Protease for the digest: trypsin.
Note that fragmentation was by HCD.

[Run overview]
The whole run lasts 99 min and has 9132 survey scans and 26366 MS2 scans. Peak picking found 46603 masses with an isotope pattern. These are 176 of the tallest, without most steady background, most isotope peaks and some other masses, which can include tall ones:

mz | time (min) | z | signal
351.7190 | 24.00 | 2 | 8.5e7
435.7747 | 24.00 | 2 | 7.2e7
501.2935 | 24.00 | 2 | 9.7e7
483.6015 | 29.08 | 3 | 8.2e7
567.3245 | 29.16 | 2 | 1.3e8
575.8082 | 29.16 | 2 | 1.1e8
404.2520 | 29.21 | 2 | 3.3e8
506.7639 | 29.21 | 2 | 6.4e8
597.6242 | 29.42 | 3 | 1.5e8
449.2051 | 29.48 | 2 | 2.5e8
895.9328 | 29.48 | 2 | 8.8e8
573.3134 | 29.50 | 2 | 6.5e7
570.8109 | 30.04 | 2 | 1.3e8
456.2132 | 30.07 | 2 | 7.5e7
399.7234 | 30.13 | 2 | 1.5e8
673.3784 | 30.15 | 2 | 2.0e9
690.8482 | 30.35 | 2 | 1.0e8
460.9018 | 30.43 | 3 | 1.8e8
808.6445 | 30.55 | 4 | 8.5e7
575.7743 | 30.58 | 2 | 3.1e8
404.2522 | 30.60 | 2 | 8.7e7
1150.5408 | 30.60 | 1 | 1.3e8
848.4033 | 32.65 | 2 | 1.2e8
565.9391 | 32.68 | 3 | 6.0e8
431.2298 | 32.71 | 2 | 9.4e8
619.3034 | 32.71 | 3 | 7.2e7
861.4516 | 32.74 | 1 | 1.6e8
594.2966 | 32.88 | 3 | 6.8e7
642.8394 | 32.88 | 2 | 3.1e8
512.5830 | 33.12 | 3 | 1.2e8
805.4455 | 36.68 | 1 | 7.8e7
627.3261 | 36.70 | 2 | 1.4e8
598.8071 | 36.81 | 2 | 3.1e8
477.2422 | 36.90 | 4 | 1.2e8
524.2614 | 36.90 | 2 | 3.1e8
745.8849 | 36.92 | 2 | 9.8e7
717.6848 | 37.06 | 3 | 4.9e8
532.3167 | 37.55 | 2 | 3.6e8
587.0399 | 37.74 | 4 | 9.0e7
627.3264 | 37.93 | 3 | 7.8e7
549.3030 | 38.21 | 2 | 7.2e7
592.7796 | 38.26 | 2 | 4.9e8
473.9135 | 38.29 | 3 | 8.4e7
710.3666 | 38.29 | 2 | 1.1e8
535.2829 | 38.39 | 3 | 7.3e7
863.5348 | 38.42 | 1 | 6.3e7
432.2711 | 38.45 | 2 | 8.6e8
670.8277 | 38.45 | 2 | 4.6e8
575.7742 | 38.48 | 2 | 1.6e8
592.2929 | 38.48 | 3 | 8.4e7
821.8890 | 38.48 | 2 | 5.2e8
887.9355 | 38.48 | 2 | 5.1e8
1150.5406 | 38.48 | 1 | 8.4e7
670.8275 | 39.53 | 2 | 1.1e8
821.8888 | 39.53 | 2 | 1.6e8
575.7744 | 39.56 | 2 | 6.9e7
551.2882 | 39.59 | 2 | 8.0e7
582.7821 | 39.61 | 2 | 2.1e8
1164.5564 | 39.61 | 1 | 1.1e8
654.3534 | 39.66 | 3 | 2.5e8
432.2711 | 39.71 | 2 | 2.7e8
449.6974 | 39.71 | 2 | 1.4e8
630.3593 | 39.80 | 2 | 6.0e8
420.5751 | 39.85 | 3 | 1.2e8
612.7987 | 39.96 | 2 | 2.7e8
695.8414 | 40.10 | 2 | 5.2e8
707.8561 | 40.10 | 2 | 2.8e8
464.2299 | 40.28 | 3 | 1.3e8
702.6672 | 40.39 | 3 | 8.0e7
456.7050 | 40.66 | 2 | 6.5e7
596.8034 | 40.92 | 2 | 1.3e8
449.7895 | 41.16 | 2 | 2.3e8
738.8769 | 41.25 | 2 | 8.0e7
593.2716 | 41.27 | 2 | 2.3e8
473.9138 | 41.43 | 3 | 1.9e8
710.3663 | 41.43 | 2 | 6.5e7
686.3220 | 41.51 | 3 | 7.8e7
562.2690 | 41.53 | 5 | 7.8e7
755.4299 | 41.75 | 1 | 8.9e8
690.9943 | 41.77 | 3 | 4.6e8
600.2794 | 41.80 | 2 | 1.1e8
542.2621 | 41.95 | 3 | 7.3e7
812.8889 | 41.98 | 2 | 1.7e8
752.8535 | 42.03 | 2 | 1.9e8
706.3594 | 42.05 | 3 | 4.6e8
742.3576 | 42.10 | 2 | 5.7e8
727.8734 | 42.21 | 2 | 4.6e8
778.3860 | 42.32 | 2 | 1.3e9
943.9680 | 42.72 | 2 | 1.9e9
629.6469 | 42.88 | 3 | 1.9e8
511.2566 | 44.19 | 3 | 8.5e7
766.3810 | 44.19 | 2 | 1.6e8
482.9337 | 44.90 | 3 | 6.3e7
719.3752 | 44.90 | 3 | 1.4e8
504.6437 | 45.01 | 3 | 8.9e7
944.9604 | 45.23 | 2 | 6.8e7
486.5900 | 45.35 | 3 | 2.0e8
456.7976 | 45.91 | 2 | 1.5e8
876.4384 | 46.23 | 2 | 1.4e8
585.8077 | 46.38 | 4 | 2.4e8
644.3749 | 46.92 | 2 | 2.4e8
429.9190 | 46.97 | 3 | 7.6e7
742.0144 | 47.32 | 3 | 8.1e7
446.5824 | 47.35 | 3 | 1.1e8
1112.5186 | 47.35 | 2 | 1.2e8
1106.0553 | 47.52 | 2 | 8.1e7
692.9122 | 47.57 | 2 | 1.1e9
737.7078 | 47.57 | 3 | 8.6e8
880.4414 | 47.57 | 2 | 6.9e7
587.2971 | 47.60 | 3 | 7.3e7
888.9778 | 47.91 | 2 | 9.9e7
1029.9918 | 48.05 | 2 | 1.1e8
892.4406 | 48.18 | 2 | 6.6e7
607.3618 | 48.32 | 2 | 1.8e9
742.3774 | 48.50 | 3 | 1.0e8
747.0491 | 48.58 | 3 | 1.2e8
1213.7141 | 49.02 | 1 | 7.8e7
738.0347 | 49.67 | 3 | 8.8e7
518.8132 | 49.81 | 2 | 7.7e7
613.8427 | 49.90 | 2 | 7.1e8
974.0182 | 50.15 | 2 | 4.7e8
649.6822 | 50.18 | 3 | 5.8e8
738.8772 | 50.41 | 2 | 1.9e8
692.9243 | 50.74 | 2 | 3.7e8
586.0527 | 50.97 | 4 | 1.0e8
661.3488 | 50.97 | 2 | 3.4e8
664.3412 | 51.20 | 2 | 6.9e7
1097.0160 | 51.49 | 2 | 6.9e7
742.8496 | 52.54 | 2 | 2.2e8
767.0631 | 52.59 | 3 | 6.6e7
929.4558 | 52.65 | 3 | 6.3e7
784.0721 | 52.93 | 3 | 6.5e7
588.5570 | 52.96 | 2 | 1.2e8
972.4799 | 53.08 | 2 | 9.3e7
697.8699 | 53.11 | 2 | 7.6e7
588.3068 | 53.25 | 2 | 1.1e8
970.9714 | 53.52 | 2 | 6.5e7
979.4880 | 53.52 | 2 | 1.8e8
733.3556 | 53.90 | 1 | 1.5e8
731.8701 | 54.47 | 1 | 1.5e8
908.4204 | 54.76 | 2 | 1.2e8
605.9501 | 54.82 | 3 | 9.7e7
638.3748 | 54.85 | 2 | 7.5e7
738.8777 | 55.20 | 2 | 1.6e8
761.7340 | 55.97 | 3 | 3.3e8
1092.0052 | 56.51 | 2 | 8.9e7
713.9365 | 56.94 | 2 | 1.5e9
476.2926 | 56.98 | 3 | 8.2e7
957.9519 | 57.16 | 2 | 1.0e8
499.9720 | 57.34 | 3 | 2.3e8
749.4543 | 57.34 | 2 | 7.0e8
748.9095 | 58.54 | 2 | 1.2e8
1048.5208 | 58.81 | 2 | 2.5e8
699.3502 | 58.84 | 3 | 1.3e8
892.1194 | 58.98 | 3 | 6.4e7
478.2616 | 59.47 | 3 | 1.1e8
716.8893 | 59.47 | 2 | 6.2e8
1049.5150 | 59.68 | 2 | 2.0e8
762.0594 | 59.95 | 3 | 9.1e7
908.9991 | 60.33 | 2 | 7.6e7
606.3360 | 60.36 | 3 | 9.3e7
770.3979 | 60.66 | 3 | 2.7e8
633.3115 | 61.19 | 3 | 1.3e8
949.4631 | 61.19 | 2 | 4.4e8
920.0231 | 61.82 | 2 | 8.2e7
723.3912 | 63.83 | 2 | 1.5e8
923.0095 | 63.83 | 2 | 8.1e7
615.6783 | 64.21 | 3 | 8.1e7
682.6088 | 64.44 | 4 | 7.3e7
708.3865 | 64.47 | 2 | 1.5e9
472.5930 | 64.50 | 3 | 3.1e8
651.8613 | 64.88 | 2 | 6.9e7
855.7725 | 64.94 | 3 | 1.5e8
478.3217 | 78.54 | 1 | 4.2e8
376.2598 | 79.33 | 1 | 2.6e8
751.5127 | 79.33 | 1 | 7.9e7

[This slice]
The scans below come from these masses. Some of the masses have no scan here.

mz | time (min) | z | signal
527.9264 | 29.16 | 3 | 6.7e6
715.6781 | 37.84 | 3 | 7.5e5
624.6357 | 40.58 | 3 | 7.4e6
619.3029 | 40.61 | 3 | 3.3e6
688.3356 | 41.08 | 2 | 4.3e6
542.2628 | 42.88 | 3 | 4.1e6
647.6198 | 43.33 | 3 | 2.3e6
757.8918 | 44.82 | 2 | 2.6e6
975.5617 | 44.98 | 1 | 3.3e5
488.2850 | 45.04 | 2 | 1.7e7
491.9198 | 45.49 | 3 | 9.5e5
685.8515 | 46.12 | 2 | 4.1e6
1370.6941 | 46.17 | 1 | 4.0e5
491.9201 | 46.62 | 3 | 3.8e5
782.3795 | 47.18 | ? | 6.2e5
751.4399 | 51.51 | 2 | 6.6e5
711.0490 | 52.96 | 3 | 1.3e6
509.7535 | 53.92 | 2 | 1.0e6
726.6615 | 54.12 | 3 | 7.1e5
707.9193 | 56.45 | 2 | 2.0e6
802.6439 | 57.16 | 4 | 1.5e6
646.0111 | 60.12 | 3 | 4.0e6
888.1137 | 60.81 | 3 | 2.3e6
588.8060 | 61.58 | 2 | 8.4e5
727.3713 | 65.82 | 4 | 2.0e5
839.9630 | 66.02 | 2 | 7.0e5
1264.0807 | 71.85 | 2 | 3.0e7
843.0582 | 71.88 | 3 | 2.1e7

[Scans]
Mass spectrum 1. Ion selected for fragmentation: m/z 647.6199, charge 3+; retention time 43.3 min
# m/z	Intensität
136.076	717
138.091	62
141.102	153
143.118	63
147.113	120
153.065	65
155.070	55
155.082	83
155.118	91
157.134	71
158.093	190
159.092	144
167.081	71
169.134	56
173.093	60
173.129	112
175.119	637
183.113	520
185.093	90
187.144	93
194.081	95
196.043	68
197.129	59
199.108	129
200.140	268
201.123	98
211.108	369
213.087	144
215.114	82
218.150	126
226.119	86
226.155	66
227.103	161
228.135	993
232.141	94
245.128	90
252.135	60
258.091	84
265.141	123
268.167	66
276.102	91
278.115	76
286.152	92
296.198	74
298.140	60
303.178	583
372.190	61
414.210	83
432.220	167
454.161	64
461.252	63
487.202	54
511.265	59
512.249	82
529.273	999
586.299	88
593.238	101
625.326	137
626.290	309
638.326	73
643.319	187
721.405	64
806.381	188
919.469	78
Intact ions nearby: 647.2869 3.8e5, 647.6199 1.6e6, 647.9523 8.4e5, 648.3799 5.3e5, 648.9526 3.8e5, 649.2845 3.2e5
Proposed peptide: unknown

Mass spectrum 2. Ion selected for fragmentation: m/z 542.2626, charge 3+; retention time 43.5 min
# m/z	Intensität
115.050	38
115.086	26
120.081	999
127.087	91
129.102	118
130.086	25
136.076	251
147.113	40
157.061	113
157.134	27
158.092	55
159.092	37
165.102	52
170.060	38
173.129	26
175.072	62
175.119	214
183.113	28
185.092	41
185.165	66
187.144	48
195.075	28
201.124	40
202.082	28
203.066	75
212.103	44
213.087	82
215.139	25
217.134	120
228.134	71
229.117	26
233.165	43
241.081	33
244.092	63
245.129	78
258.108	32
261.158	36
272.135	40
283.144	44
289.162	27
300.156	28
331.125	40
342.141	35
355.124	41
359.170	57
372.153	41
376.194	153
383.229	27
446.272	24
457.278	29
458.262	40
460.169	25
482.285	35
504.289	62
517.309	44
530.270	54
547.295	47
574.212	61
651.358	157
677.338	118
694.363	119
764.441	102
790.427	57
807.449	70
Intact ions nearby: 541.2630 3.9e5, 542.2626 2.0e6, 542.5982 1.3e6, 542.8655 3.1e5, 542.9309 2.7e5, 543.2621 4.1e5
Proposed peptide: SDQENPFIFK[Carbamyl]SNR (highly likely, 90%)
Annotation: 120.081 [immonium F] | 158.092 [y1-NH3+] | 175.072 [a2+] | 175.119 [y1+] | 202.082 [int. SN] | 203.066 [b2+] | 212.103 [int. NP] | 217.134 [int. PF-CO] | 233.165 [int. FI-CO] | 244.092 [int. DQ] | 245.129 [int. PF] | 258.108 [int. QE] | 261.158 [int. FI] | 272.135 [y2-NH3+] | 289.162 [y2+] | 331.125 [b3+] | 359.170 [y3-NH3+] | 372.153 [int. QEN] | 376.194 [y3+] | 460.169 [b4+] | 530.270 [y4-NH3+] | 547.295 [y4+] | 574.212 [b5+] | 677.338 [y5-NH3+] | 694.363 [y5+] | 790.427 [y6-NH3+] | 807.449 [y6+]

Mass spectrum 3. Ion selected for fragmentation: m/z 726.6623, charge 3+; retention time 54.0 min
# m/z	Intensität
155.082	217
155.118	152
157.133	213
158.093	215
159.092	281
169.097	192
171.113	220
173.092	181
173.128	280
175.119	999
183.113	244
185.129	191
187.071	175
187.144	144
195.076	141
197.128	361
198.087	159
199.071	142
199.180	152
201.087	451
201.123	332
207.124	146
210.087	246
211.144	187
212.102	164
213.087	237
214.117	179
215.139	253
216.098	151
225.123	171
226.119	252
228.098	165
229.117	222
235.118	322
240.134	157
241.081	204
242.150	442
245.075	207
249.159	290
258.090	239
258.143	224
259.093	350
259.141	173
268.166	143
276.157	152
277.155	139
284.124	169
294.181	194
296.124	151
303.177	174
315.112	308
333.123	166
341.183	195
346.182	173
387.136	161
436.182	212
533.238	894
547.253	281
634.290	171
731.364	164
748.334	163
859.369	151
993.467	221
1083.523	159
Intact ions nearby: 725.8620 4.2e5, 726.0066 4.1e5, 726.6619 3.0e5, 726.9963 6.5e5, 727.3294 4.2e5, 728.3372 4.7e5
Proposed peptide: ASC[Propionamide]LADEVAEEIQNTPC[Carbamidomethyl]EK (less likely, 35%)
Annotation: 210.087 [y3-NH3++] | 258.143 [y2-H2O+] | 276.157 [y2+] | 315.112 [b3-H2O+] | 333.123 [b3+] | 436.182 [y3+] | 533.238 [y4+] | 634.290 [y5+] | 748.334 [y6+] | 859.369 [y7-NH3+]

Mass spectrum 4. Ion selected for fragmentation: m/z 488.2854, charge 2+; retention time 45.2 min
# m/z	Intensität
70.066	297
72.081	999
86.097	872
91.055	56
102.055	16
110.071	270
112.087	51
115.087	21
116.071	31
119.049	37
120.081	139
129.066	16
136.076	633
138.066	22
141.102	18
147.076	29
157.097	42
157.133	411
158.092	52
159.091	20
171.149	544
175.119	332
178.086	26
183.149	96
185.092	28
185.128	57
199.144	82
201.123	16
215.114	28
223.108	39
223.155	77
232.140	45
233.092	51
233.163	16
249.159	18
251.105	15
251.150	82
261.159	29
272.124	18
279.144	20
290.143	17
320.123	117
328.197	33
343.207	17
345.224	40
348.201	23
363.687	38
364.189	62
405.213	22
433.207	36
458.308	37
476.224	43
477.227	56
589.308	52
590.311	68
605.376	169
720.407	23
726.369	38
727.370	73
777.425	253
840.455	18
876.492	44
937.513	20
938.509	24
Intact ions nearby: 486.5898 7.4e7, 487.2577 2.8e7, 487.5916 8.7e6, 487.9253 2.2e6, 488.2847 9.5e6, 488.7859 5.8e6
Proposed peptide: VVGDFLLGR (almost certain, 99%)
Annotation: 72.081 [immonium V] | 86.097 [immonium L/I] | 112.087 [immonium R-NH3] | 120.081 [immonium F] | 157.097 [int. VG] | 158.092 [y1-NH3+] | 171.149 [a2+] | 175.119 [y1+] | 199.144 [b2+] | 215.114 [y2-NH3+] | 232.140 [y2+] | 233.163 [int. FL-CO] | 261.159 [int. FL] | 272.124 [int. VGD] | 320.123 [int. GDF] | 328.197 [y3-NH3+] | 345.224 [y3+] | 433.207 [int. GDFL] | 458.308 [y4+] | 605.376 [y5+] | 720.407 [y6+] | 777.425 [y7+] | 876.492 [y8+]

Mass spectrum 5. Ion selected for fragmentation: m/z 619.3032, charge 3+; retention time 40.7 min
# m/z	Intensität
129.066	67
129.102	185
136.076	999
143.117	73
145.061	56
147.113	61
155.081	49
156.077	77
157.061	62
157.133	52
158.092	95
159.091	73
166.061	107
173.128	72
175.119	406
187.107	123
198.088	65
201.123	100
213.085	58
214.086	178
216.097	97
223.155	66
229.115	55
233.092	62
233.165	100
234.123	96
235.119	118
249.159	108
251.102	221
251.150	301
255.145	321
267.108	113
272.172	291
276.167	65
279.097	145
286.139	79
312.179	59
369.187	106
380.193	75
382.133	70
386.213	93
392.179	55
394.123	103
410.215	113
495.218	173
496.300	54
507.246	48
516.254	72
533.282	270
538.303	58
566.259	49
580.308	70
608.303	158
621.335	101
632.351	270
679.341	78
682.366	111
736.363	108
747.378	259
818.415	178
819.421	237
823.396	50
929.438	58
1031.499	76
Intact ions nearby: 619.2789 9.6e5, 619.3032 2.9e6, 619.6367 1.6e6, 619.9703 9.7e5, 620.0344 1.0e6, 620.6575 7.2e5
Proposed peptide: LHEDLAGSSQADVFNPR (almost certain, 99%)
Annotation: 129.066 [int. AG] | 145.061 [int. GS] | 158.092 [y1-NH3+] | 175.119 [y1+] | 198.088 [int. SQ-H2O] | 216.097 [int. SQ] | 223.155 [a2+] | 251.150 [b2+] | 255.145 [y2-NH3+] | 267.108 [int. HE] | 272.172 [y2+] | 286.139 [int. ADV] | 369.187 [y3-NH3+] | 380.193 [b3+] | 382.133 [int. HED] | 386.213 [y3+] | 495.218 [b4+] | 516.254 [y4-NH3+] | 533.282 [y4+] | 580.308 [a5+] | 608.303 [b5+] | 632.351 [y5+] | 679.341 [b6+] | 736.363 [b7+] | 747.378 [y6+] | 818.415 [y7+] | 823.396 [b8+] | 929.438 [y8-NH3+]

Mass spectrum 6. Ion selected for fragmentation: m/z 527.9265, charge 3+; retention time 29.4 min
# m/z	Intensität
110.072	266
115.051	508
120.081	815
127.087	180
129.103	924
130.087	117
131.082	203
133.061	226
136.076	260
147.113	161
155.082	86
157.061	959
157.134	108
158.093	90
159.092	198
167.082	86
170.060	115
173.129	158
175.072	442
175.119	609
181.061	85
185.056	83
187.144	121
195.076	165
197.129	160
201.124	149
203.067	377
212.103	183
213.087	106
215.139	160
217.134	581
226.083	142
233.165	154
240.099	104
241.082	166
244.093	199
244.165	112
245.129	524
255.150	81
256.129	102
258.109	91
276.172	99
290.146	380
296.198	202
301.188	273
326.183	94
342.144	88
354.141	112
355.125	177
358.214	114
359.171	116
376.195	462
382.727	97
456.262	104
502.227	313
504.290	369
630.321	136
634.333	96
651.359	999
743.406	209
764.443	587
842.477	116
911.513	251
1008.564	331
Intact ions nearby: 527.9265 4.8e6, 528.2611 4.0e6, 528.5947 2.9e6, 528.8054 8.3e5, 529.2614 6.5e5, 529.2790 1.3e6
Against scan 2, this peptide measures about 43.01 Da lighter. Shared peaks include scan 2's b2+, y1+ and y3+. Shifted by that mass: scan 2's y4+ to 504.290, y5+ to 651.359, y6+ to 764.443.
Proposed peptide: SDQENPFIFKSNR (almost certain, 99%)
Annotation: 120.081 [immonium F] | 158.093 [y1-NH3+] | 175.072 [a2+] | 175.119 [y1+] | 185.056 [b2-H2O+] | 203.067 [b2+] | 326.183 [y5++] | 358.214 [int. PFI] | 359.171 [y3-NH3+] | 376.195 [y3+] | 382.727 [y6++] | 456.262 [y7++] | 504.290 [y4+] | 634.333 [y5-NH3+] | 651.359 [y5+] | 764.443 [y6+] | 911.513 [y7+] | 1008.564 [y8+]

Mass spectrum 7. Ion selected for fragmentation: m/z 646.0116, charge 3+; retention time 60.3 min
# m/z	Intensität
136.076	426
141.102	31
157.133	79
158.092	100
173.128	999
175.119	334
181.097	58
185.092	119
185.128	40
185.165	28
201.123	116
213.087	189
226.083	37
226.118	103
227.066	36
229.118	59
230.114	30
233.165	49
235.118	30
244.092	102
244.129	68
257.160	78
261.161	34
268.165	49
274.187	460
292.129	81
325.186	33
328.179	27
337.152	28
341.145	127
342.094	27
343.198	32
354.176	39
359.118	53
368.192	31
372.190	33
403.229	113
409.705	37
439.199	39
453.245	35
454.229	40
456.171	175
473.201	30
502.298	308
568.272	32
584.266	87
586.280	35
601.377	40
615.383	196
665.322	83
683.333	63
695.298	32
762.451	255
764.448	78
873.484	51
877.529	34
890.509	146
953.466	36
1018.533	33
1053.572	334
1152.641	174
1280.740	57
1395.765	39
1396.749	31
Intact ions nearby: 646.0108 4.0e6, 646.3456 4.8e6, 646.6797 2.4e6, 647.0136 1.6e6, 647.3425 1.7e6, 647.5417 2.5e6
Proposed peptide: SIPDQDKVYQFIVEVR (almost certain, 99%)
Annotation: 136.076 [immonium Y] | 158.092 [y1-NH3+] | 173.128 [a2+] | 175.119 [y1+] | 185.092 [int. PD-CO] | 201.123 [b2+] | 213.087 [int. PD] | 229.118 [int. VE] | 233.165 [int. FI-CO] | 244.092 [int. DQ] | 244.129 [int. DK] | 257.160 [y2-NH3+] | 261.161 [int. FI] | 274.187 [y2+] | 292.129 [int. YQ] | 341.145 [int. PDQ] | 343.198 [int. DKV] | 359.118 [int. DQD] | 372.190 [int. QDK] | 403.229 [y3+] | 439.199 [int. YQF] | 454.229 [int. IPDQ] | 456.171 [int. PDQD] | 502.298 [y4+] | 584.266 [int. PDQDK] | 615.383 [y5+] | 683.333 [int. PDQDKV] | 762.451 [y6+] | 873.484 [y7-NH3+] | 890.509 [y7+] | 1053.572 [y8+] | 1152.641 [y9+] | 1280.740 [y10+] | 1395.765 [y11+]

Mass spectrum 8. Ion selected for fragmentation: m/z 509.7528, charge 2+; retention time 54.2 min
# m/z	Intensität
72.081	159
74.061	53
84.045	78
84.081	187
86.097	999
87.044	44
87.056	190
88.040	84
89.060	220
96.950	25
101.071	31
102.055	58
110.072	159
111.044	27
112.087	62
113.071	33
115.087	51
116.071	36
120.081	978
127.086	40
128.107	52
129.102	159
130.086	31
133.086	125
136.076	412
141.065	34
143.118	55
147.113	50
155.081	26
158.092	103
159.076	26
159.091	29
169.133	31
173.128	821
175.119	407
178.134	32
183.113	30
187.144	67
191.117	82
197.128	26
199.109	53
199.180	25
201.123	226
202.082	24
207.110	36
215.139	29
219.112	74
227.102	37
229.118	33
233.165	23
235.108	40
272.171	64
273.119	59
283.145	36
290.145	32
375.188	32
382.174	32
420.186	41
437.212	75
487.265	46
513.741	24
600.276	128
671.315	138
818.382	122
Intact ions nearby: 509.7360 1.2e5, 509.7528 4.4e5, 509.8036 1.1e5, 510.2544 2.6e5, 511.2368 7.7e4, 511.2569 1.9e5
Proposed peptide: SLFAYFDR (almost certain, 99%)
Annotation: 86.097 [immonium L/I] | 88.040 [immonium D] | 112.087 [immonium R-NH3] | 120.081 [immonium F] | 136.076 [immonium Y] | 158.092 [y1-NH3+] | 173.128 [a2+] | 175.119 [y1+] | 183.113 [b2-H2O+] | 191.117 [int. FA-CO] | 201.123 [b2+] | 219.112 [int. FA] | 235.108 [int. AY] | 273.119 [y2-NH3+] | 290.145 [y2+] | 382.174 [int. FAY] | 420.186 [y3-NH3+] | 437.212 [y3+] | 600.276 [y4+] | 671.315 [y5+] | 818.382 [y6+]

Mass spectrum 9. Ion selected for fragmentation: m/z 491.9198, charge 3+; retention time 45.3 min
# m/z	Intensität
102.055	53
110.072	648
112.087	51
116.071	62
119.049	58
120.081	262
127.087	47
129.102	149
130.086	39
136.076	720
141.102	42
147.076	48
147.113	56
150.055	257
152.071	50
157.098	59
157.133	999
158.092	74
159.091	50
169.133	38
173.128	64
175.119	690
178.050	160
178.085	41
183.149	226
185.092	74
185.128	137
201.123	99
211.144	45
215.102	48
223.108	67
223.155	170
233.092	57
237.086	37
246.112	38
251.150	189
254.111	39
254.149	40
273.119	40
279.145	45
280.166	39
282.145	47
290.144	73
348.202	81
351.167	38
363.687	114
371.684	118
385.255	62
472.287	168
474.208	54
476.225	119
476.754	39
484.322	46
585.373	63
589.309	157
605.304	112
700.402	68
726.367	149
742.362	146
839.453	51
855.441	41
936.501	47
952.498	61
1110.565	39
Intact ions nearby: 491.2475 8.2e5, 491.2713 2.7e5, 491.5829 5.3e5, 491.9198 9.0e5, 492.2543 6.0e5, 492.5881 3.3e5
Proposed peptide: ALYSSP[Oxidation]IHIWDR (about even, 50%) or ALYSSPIH[Oxidation]IWDR (less likely, 20%)
The peaks do not settle the modification site.
Annotation for the leading candidate: 110.072 [immonium H] | 112.087 [immonium R-NH3] | 136.076 [immonium Y] | 157.133 [a2+] | 158.092 [y1-NH3+] | 159.091 [immonium W] | 175.119 [y1+] | 185.128 [b2+] | 223.155 [int. IH-CO] | 251.150 [int. IH] | 273.119 [y2-NH3+] | 290.144 [y2+] | 363.687 [y5++] | 476.225 [y3+] | 476.754 [y7++] | 589.309 [y4+] | 726.367 [y5+] | 839.453 [y6+] | 952.498 [y7+]

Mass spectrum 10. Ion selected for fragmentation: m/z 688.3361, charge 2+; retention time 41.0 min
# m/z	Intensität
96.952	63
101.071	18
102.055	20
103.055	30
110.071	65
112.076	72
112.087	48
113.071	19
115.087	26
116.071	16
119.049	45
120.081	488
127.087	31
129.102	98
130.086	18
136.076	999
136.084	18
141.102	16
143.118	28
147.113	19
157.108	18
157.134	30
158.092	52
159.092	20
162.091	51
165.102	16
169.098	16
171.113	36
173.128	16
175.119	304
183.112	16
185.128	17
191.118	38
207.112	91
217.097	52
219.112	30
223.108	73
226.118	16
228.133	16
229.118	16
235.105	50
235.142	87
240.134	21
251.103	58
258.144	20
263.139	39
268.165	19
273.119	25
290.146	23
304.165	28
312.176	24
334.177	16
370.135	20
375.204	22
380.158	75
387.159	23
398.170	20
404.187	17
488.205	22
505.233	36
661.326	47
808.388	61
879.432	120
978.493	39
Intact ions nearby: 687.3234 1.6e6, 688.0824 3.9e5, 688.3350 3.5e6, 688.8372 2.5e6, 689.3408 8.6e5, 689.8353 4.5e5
Proposed peptide: FSYVAFK[Formyl]TNDR (highly likely, 90%)
Annotation: 112.087 [immonium R-NH3] | 120.081 [immonium F] | 136.076 [immonium Y] | 143.118 [int. VA-CO] | 157.108 [y1-H2O+] | 158.092 [y1-NH3+] | 171.113 [int. VA] | 175.119 [y1+] | 191.118 [int. AF-CO] | 207.112 [a2+] | 217.097 [b2-H2O+] | 219.112 [int. AF] | 223.108 [int. SY-CO] | 235.105 [b2+] | 235.142 [int. YV-CO] | 240.134 [int. K[Formyl]T-H2O] | 251.103 [int. SY] | 258.144 [int. K[Formyl]T] | 263.139 [int. YV] | 273.119 [y2-NH3+] | 290.146 [y2+] | 304.165 [int. FK[Formyl]] | 334.177 [int. YVA] | 375.204 [int. AFK[Formyl]] | 380.158 [b3-H2O+] | 387.159 [y3-NH3+] | 398.170 [b3+] | 404.187 [y3+] | 488.205 [y4-NH3+] | 505.233 [y4+] | 661.326 [y5+] | 808.388 [y6+] | 879.432 [y7+] | 978.493 [y8+]

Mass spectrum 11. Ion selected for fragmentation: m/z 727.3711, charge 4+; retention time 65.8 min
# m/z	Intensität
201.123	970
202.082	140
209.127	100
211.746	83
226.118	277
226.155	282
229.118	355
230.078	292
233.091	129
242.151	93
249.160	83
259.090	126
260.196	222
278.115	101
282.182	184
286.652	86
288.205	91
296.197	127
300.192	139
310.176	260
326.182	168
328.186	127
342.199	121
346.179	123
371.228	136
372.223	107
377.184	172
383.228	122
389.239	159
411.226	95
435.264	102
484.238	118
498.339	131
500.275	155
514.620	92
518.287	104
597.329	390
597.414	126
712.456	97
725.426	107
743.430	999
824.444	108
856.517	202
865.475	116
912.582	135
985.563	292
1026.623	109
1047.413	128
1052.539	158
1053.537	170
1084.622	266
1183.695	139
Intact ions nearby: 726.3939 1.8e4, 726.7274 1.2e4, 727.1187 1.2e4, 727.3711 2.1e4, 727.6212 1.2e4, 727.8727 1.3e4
Proposed peptide: NDDEDAKEELYSLVTVVEIPKEELK via the M+1 peak (highly likely, 90%)
Annotation: 202.082 [a2+] | 230.078 [b2+] | 260.196 [y2+] | 282.182 [int. SLV-H2O] | 300.192 [int. SLV] | 310.176 [int. VVE-H2O] | 328.186 [int. VVE] | 371.228 [y3-H2O+] | 372.223 [y6++] | 389.239 [y3+] | 484.238 [int. PKEE] | 500.275 [y4-H2O+] | 518.287 [y4+] | 597.329 [int. PKEEL] | 725.426 [y6-H2O+] | 743.430 [y6+] | 856.517 [y7+] | 865.475 [y15-NH3++] | 985.563 [y8+] | 1084.622 [y9+] | 1183.695 [y10+]

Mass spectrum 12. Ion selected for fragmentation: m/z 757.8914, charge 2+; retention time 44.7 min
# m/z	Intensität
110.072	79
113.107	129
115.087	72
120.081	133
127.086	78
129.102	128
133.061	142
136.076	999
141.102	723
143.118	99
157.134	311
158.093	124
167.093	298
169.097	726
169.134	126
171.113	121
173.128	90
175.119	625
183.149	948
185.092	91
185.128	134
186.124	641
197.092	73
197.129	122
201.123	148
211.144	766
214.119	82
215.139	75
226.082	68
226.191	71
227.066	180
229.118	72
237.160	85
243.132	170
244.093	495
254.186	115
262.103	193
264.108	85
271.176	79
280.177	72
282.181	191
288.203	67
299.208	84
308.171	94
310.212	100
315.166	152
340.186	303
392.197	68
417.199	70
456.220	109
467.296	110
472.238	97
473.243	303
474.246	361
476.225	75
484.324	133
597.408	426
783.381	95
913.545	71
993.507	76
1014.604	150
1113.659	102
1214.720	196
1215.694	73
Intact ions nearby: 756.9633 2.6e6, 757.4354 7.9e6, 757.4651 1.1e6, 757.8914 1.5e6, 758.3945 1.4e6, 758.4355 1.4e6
Proposed peptide: ALYSSPIH[Carbamidomethyl]IWDR (about even, 40%)
Annotation: 110.072 [immonium H] | 136.076 [immonium Y] | 157.134 [a2+] | 158.093 [y1-NH3+] | 175.119 [y1+] | 185.128 [b2+] | 476.225 [y3+]

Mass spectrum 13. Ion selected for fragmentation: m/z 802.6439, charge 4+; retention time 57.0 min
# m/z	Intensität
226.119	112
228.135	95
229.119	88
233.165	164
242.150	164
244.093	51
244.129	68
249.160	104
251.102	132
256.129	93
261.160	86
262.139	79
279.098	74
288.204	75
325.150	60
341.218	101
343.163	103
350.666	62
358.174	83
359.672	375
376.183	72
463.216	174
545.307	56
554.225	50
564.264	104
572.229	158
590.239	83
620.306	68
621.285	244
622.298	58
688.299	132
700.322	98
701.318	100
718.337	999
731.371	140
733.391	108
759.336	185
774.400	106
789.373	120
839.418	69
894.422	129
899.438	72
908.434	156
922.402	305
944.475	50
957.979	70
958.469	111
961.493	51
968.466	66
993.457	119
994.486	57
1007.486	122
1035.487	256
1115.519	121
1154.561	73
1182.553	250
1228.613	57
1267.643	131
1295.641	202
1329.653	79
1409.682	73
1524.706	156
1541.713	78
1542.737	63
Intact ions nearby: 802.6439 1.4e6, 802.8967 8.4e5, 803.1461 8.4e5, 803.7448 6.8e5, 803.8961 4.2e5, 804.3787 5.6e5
Proposed peptide: SSRNNEAYLFINDKYVLLDYAPGTSNDK (almost certain, 99%)
Annotation: 226.119 [int. APG] | 228.135 [int. IN] | 229.119 [int. LD] | 233.165 [int. LF-CO] | 244.093 [int. NE] | 244.129 [y2-H2O+] | 251.102 [int. DY-CO] | 256.129 [int. PGT] | 261.160 [int. LF] | 262.139 [y2+] | 279.098 [int. DY] | 343.163 [int. IND] | 350.666 [y7-H2O++] | 358.174 [y3-H2O+] | 359.672 [y7++] | 376.183 [y3+] | 463.216 [y4+] | 564.264 [y5+] | 572.229 [int. PGTSND] | 621.285 [y6+] | 688.299 [b6+] | 700.322 [y7-H2O+] | 701.318 [y7-NH3+] | 718.337 [y7+] | 759.336 [b7+] | 789.373 [y8+] | 899.438 [b15-H2O++] | 908.434 [b15++] | 922.402 [b8+] | 957.979 [b16++] | 1007.486 [a9+] | 1035.487 [b9+] | 1154.561 [a10+] | 1182.553 [b10+] | 1267.643 [a11+] | 1295.641 [b11+] | 1409.682 [b12+] | 1524.706 [b13+]

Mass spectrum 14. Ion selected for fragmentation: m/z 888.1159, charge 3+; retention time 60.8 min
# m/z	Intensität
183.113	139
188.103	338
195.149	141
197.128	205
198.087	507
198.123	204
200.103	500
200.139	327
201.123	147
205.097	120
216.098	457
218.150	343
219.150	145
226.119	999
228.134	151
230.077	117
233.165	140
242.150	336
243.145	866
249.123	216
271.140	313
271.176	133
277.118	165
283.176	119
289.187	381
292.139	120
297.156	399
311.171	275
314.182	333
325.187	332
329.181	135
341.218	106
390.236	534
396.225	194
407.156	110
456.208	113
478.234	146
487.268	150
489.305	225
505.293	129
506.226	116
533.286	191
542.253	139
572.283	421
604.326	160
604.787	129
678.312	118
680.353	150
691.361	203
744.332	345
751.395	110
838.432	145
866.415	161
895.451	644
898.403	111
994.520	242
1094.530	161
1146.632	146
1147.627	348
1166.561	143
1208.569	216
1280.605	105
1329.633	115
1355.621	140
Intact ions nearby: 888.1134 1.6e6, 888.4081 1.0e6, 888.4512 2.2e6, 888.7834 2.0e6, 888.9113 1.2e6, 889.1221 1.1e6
Proposed peptide: AK[Carbamyl]APVQAHFGELDNFVGFSDVTAAK (less likely, 35%)
Annotation: 200.139 [y2-H2O+] | 201.123 [y2-NH3+] | 218.150 [y2+] | 226.119 [b2-NH3+] | 243.145 [b2+] | 271.176 [y3-H2O+] | 289.187 [y3+] | 297.156 [b3-NH3+] | 311.171 [b6-NH3++] | 314.182 [b3+] | 325.187 [int. PVQ] | 390.236 [y4+] | 396.225 [int. APVQ] | 407.156 [int. GFSD] | 489.305 [y5+] | 533.286 [int. PVQAH] | 604.326 [y6+] | 680.353 [int. PVQAHF] | 691.361 [y7+] | 838.432 [y8+] | 895.451 [y9+] | 994.520 [y10+] | 1166.561 [y22-NH3++]

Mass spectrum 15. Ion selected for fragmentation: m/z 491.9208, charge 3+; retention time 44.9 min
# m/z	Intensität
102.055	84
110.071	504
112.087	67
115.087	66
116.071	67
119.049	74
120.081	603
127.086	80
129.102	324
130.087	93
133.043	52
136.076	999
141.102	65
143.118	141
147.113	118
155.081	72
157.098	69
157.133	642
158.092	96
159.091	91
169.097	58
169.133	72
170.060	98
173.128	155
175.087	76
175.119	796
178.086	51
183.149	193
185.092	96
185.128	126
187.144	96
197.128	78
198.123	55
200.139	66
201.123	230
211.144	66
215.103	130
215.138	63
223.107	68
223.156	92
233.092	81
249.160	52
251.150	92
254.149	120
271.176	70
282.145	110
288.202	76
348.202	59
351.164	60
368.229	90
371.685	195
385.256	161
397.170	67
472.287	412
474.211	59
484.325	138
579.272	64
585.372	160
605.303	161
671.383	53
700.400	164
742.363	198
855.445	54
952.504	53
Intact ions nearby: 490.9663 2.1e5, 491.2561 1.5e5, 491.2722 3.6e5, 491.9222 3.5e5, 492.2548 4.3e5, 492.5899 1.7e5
Proposed peptide: ALYSSPIHIW[Oxidation]DR (more likely than not, 70%)
Annotation: 110.071 [immonium H] | 112.087 [immonium R-NH3] | 136.076 [immonium Y] | 157.098 [int. SP-CO] | 157.133 [a2+] | 158.092 [y1-NH3+] | 159.091 [immonium W] | 175.119 [y1+] | 183.149 [int. PI-CO] | 185.092 [int. SP] | 185.128 [b2+] | 211.144 [int. PI] | 223.156 [int. IH-CO] | 251.150 [int. IH] | 348.202 [int. PIH] | 371.685 [y5++] | 474.211 [y3-H2O+] | 605.303 [y4+] | 742.363 [y5+] | 855.445 [y6+] | 952.504 [y7+]

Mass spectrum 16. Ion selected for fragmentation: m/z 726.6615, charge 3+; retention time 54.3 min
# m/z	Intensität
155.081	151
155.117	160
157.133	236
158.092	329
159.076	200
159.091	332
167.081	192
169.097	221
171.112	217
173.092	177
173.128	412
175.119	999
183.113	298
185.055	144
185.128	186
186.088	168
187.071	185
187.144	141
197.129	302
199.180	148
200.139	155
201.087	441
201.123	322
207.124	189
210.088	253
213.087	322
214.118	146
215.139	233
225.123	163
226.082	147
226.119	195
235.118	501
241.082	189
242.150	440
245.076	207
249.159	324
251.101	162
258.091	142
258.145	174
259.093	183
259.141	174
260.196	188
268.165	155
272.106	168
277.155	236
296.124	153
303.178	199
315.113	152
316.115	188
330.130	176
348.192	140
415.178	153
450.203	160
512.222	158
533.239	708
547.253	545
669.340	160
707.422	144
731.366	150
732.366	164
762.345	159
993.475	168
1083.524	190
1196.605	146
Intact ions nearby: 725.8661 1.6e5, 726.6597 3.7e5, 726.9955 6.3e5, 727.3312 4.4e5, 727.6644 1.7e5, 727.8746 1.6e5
Proposed peptide: none found

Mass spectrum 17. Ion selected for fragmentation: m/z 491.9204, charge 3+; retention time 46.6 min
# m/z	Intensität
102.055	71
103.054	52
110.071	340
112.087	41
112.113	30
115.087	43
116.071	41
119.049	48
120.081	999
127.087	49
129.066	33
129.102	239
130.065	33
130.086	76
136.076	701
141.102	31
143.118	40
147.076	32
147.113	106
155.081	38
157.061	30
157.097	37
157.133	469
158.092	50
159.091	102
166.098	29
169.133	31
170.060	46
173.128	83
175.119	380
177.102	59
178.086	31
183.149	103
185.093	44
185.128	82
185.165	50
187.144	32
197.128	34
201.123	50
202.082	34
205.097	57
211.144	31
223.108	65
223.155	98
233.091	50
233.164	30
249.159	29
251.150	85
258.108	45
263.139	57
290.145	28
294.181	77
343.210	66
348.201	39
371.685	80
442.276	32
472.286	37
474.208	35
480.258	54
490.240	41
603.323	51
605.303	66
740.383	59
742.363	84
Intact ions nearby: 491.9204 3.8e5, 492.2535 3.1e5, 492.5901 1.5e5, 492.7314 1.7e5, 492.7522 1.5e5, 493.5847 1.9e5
Proposed peptide: no reliable match

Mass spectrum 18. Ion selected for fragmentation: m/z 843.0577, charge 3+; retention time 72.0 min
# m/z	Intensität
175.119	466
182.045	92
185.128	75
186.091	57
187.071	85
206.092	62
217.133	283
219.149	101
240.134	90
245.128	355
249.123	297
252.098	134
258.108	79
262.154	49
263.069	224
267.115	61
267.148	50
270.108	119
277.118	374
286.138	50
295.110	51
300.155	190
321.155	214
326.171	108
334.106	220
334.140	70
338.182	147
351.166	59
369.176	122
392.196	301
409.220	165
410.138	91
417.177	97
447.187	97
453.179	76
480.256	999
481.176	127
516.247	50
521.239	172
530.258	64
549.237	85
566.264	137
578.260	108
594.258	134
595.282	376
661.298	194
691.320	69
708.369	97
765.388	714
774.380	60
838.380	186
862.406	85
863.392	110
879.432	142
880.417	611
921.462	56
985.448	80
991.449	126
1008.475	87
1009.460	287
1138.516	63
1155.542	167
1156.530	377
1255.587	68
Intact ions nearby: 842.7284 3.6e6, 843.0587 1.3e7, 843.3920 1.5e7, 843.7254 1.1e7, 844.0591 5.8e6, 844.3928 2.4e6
Proposed peptide: IADM[Oxidation]FPFFEGTVFEN[Deamidated]GIDAAYR (almost certain, 98%)
Annotation: 175.119 [y1+] | 185.128 [b2+] | 187.071 [int. AD] | 217.133 [int. FP-CO] | 245.128 [int. FP] | 249.123 [int. FE-CO] | 258.108 [int. DAA] | 263.069 [int. DM[Oxidation]] | 267.115 [int. M[Oxidation]F-CO] | 277.118 [int. FE] | 286.138 [int. N[Deamidated]GI] | 295.110 [int. M[Oxidation]F] | 300.155 [b3+] | 321.155 [y2-NH3+] | 334.106 [int. ADM[Oxidation]] | 334.140 [int. FEG] | 338.182 [y2+] | 392.196 [y3-NH3+] | 409.220 [y3+] | 410.138 [int. DM[Oxidation]F] | 447.187 [b4+] | 480.256 [y4+] | 481.176 [int. ADM[Oxidation]F] | 521.239 [int. PFFE] | 530.258 [b5-CH4SO+] | 566.264 [a5+] | 578.260 [y5-NH3+] | 594.258 [b5+] | 595.282 [y5+] | 708.369 [y6+] | 765.388 [y7+] | 774.380 [b7-CH4SO+] | 838.380 [b7+] | 862.406 [y8-H2O+] | 863.392 [y8-NH3+] | 880.417 [y8+] | 985.448 [b8+] | 991.449 [y9-H2O+] | 1009.460 [y9+] | 1138.516 [y10-H2O+] | 1156.530 [y10+] | 1255.587 [y11+]

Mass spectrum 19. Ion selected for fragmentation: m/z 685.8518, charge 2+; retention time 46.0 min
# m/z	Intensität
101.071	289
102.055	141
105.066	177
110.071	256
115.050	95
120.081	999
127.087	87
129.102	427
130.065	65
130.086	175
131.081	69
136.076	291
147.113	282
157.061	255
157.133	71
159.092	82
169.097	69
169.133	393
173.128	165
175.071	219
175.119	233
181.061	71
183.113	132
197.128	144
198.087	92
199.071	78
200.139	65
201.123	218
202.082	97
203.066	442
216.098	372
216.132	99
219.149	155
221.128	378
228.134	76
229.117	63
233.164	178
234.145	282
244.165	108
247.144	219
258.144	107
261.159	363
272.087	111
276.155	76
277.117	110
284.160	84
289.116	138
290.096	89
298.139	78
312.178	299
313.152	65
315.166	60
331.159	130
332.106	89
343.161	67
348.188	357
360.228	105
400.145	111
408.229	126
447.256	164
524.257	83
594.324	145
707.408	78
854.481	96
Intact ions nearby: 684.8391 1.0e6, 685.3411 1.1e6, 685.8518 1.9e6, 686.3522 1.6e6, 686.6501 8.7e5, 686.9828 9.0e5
Proposed peptide: SDSQVFLFVNSK (almost certain, 99%)
Annotation: 101.071 [immonium Q] | 120.081 [immonium F] | 129.102 [y1-H2O+] | 130.086 [y1-NH3+] | 147.113 [y1+] | 175.071 [a2+] | 203.066 [b2+] | 216.132 [y2-H2O+] | 234.145 [y2+] | 272.087 [b3-H2O+] | 290.096 [b3+] | 315.166 [int. SQV] | 331.159 [y3-NH3+] | 348.188 [y3+] | 360.228 [int. VFL] | 400.145 [b4-H2O+] | 408.229 [int. FLF] | 447.256 [y4+] | 594.324 [y5+] | 707.408 [y6+] | 854.481 [y7+]

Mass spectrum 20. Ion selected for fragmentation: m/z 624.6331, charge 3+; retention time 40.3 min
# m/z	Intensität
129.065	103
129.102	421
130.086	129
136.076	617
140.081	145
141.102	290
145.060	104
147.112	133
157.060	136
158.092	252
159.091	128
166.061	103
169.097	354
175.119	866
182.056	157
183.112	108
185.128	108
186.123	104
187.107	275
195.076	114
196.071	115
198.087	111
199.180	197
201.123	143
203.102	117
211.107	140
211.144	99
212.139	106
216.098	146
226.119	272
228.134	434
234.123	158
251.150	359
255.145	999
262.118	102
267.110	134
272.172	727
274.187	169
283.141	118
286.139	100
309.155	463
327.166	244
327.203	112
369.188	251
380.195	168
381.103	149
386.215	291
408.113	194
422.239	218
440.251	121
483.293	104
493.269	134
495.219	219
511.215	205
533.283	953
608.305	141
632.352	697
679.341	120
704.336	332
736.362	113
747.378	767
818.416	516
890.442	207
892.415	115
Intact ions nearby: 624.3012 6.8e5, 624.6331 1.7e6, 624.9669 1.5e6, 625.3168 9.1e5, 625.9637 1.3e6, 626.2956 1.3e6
Proposed peptide: no peptide assigned

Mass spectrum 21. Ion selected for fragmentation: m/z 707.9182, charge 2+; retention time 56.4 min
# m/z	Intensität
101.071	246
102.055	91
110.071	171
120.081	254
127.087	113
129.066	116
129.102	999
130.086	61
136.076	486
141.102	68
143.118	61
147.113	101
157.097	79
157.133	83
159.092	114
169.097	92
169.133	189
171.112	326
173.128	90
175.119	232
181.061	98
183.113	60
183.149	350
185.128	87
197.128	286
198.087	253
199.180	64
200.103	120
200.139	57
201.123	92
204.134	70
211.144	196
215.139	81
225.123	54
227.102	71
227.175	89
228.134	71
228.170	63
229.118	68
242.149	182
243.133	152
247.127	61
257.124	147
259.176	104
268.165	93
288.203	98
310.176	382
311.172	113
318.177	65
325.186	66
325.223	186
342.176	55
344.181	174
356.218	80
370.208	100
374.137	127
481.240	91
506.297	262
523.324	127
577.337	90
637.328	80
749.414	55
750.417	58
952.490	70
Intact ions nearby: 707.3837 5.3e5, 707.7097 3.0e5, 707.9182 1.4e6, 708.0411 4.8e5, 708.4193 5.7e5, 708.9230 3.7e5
Proposed peptide: LGAQLEILAPVKY (almost certain, 99%)
Annotation: 101.071 [immonium Q] | 102.055 [immonium E] | 136.076 [immonium Y] | 143.118 [a2+] | 171.112 [b2+] | 242.149 [b3+] | 257.124 [int. GAQ] | 268.165 [int. APV] | 310.176 [y2+] | 325.223 [int. PVK] | 356.218 [int. LEI] | 370.208 [b4+] | 506.297 [y4+] | 523.324 [y9++] | 577.337 [y5+]

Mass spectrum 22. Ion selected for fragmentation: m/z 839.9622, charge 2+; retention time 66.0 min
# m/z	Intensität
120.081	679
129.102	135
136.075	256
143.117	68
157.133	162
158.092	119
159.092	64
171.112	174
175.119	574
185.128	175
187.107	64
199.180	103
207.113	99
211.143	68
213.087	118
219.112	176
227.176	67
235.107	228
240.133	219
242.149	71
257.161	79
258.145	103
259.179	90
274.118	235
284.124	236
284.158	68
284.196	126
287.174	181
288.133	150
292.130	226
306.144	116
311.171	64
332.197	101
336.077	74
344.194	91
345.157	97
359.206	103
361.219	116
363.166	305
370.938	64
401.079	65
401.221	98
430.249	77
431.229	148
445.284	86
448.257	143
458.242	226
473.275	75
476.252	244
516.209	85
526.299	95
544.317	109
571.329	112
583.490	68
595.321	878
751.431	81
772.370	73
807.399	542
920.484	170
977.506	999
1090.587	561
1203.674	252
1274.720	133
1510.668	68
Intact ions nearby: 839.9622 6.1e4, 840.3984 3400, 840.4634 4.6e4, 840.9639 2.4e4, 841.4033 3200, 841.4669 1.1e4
Proposed peptide: LGSFALIGLPDAYSVR (almost certain, 99%)
Annotation: 120.081 [immonium F] | 136.075 [immonium Y] | 143.117 [a2+] | 157.133 [int. AL-CO] | 158.092 [y1-NH3+] | 171.112 [b2+] | 175.119 [y1+] | 185.128 [int. AL] | 187.107 [int. SV] | 199.180 [int. LI-CO] | 207.113 [int. SF-CO] | 211.143 [int. LP] | 213.087 [int. PD] | 219.112 [int. FA] | 227.176 [int. LI] | 235.107 [int. SF] | 240.133 [b3-H2O+] | 257.161 [y2-NH3+] | 258.145 [b3+] | 274.118 [int. GSF-H2O] | 284.124 [int. PDA] | 284.196 [int. LIG] | 288.133 [int. SFA-H2O] | 292.130 [int. GSF] | 306.144 [int. SFA] | 332.197 [int. FAL] | 344.194 [y3-NH3+] | 361.219 [y3+] | 363.166 [int. GSFA] | 445.284 [int. FALI] | 448.257 [a5+] | 458.242 [b5-H2O+] | 476.252 [b5+] | 571.329 [b6-H2O+] | 595.321 [y5+] | 807.399 [y7+] | 920.484 [y8+] | 977.506 [y9+] | 1090.587 [y10+] | 1203.674 [y11+] | 1274.720 [y12+]

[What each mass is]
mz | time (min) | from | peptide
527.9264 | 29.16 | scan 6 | SDQENPFIFKSNR
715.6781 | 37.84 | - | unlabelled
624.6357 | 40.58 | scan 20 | unlabelled
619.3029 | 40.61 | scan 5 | LHEDLAGSSQADVFNPR
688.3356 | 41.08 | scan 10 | FSYVAFK[Formyl]TNDR
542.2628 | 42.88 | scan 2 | SDQENPFIFK[Carbamyl]SNR
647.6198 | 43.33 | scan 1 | unlabelled
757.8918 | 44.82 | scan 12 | ALYSSPIH[Carbamidomethyl]IWDR (only a guess)
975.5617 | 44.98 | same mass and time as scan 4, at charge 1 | VVGDFLLGR
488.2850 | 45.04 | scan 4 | VVGDFLLGR
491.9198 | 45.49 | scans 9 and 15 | ALYSSPIHIW[Oxidation]DR (uncertain)
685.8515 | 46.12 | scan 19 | SDSQVFLFVNSK
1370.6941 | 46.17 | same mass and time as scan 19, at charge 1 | SDSQVFLFVNSK
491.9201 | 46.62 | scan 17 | unlabelled
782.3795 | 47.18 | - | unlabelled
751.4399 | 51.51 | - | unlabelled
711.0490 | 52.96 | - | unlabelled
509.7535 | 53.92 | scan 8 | SLFAYFDR
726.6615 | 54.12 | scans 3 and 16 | ASC[Propionamide]LADEVAEEIQNTPC[Carbamidomethyl]EK (only a guess)
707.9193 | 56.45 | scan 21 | LGAQLEILAPVKY
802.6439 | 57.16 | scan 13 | SSRNNEAYLFINDKYVLLDYAPGTSNDK
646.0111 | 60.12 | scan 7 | SIPDQDKVYQFIVEVR
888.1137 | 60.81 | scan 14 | AK[Carbamyl]APVQAHFGELDNFVGFSDVTAAK (only a guess)
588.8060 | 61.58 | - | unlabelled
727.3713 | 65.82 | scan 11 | NDDEDAKEELYSLVTVVEIPKEELK via the M+1 peak
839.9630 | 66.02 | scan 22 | LGSFALIGLPDAYSVR
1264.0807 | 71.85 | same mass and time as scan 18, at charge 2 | IADM[Oxidation]FPFFEGTVFEN[Deamidated]GIDAAYR
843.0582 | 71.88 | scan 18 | IADM[Oxidation]FPFFEGTVFEN[Deamidated]GIDAAYR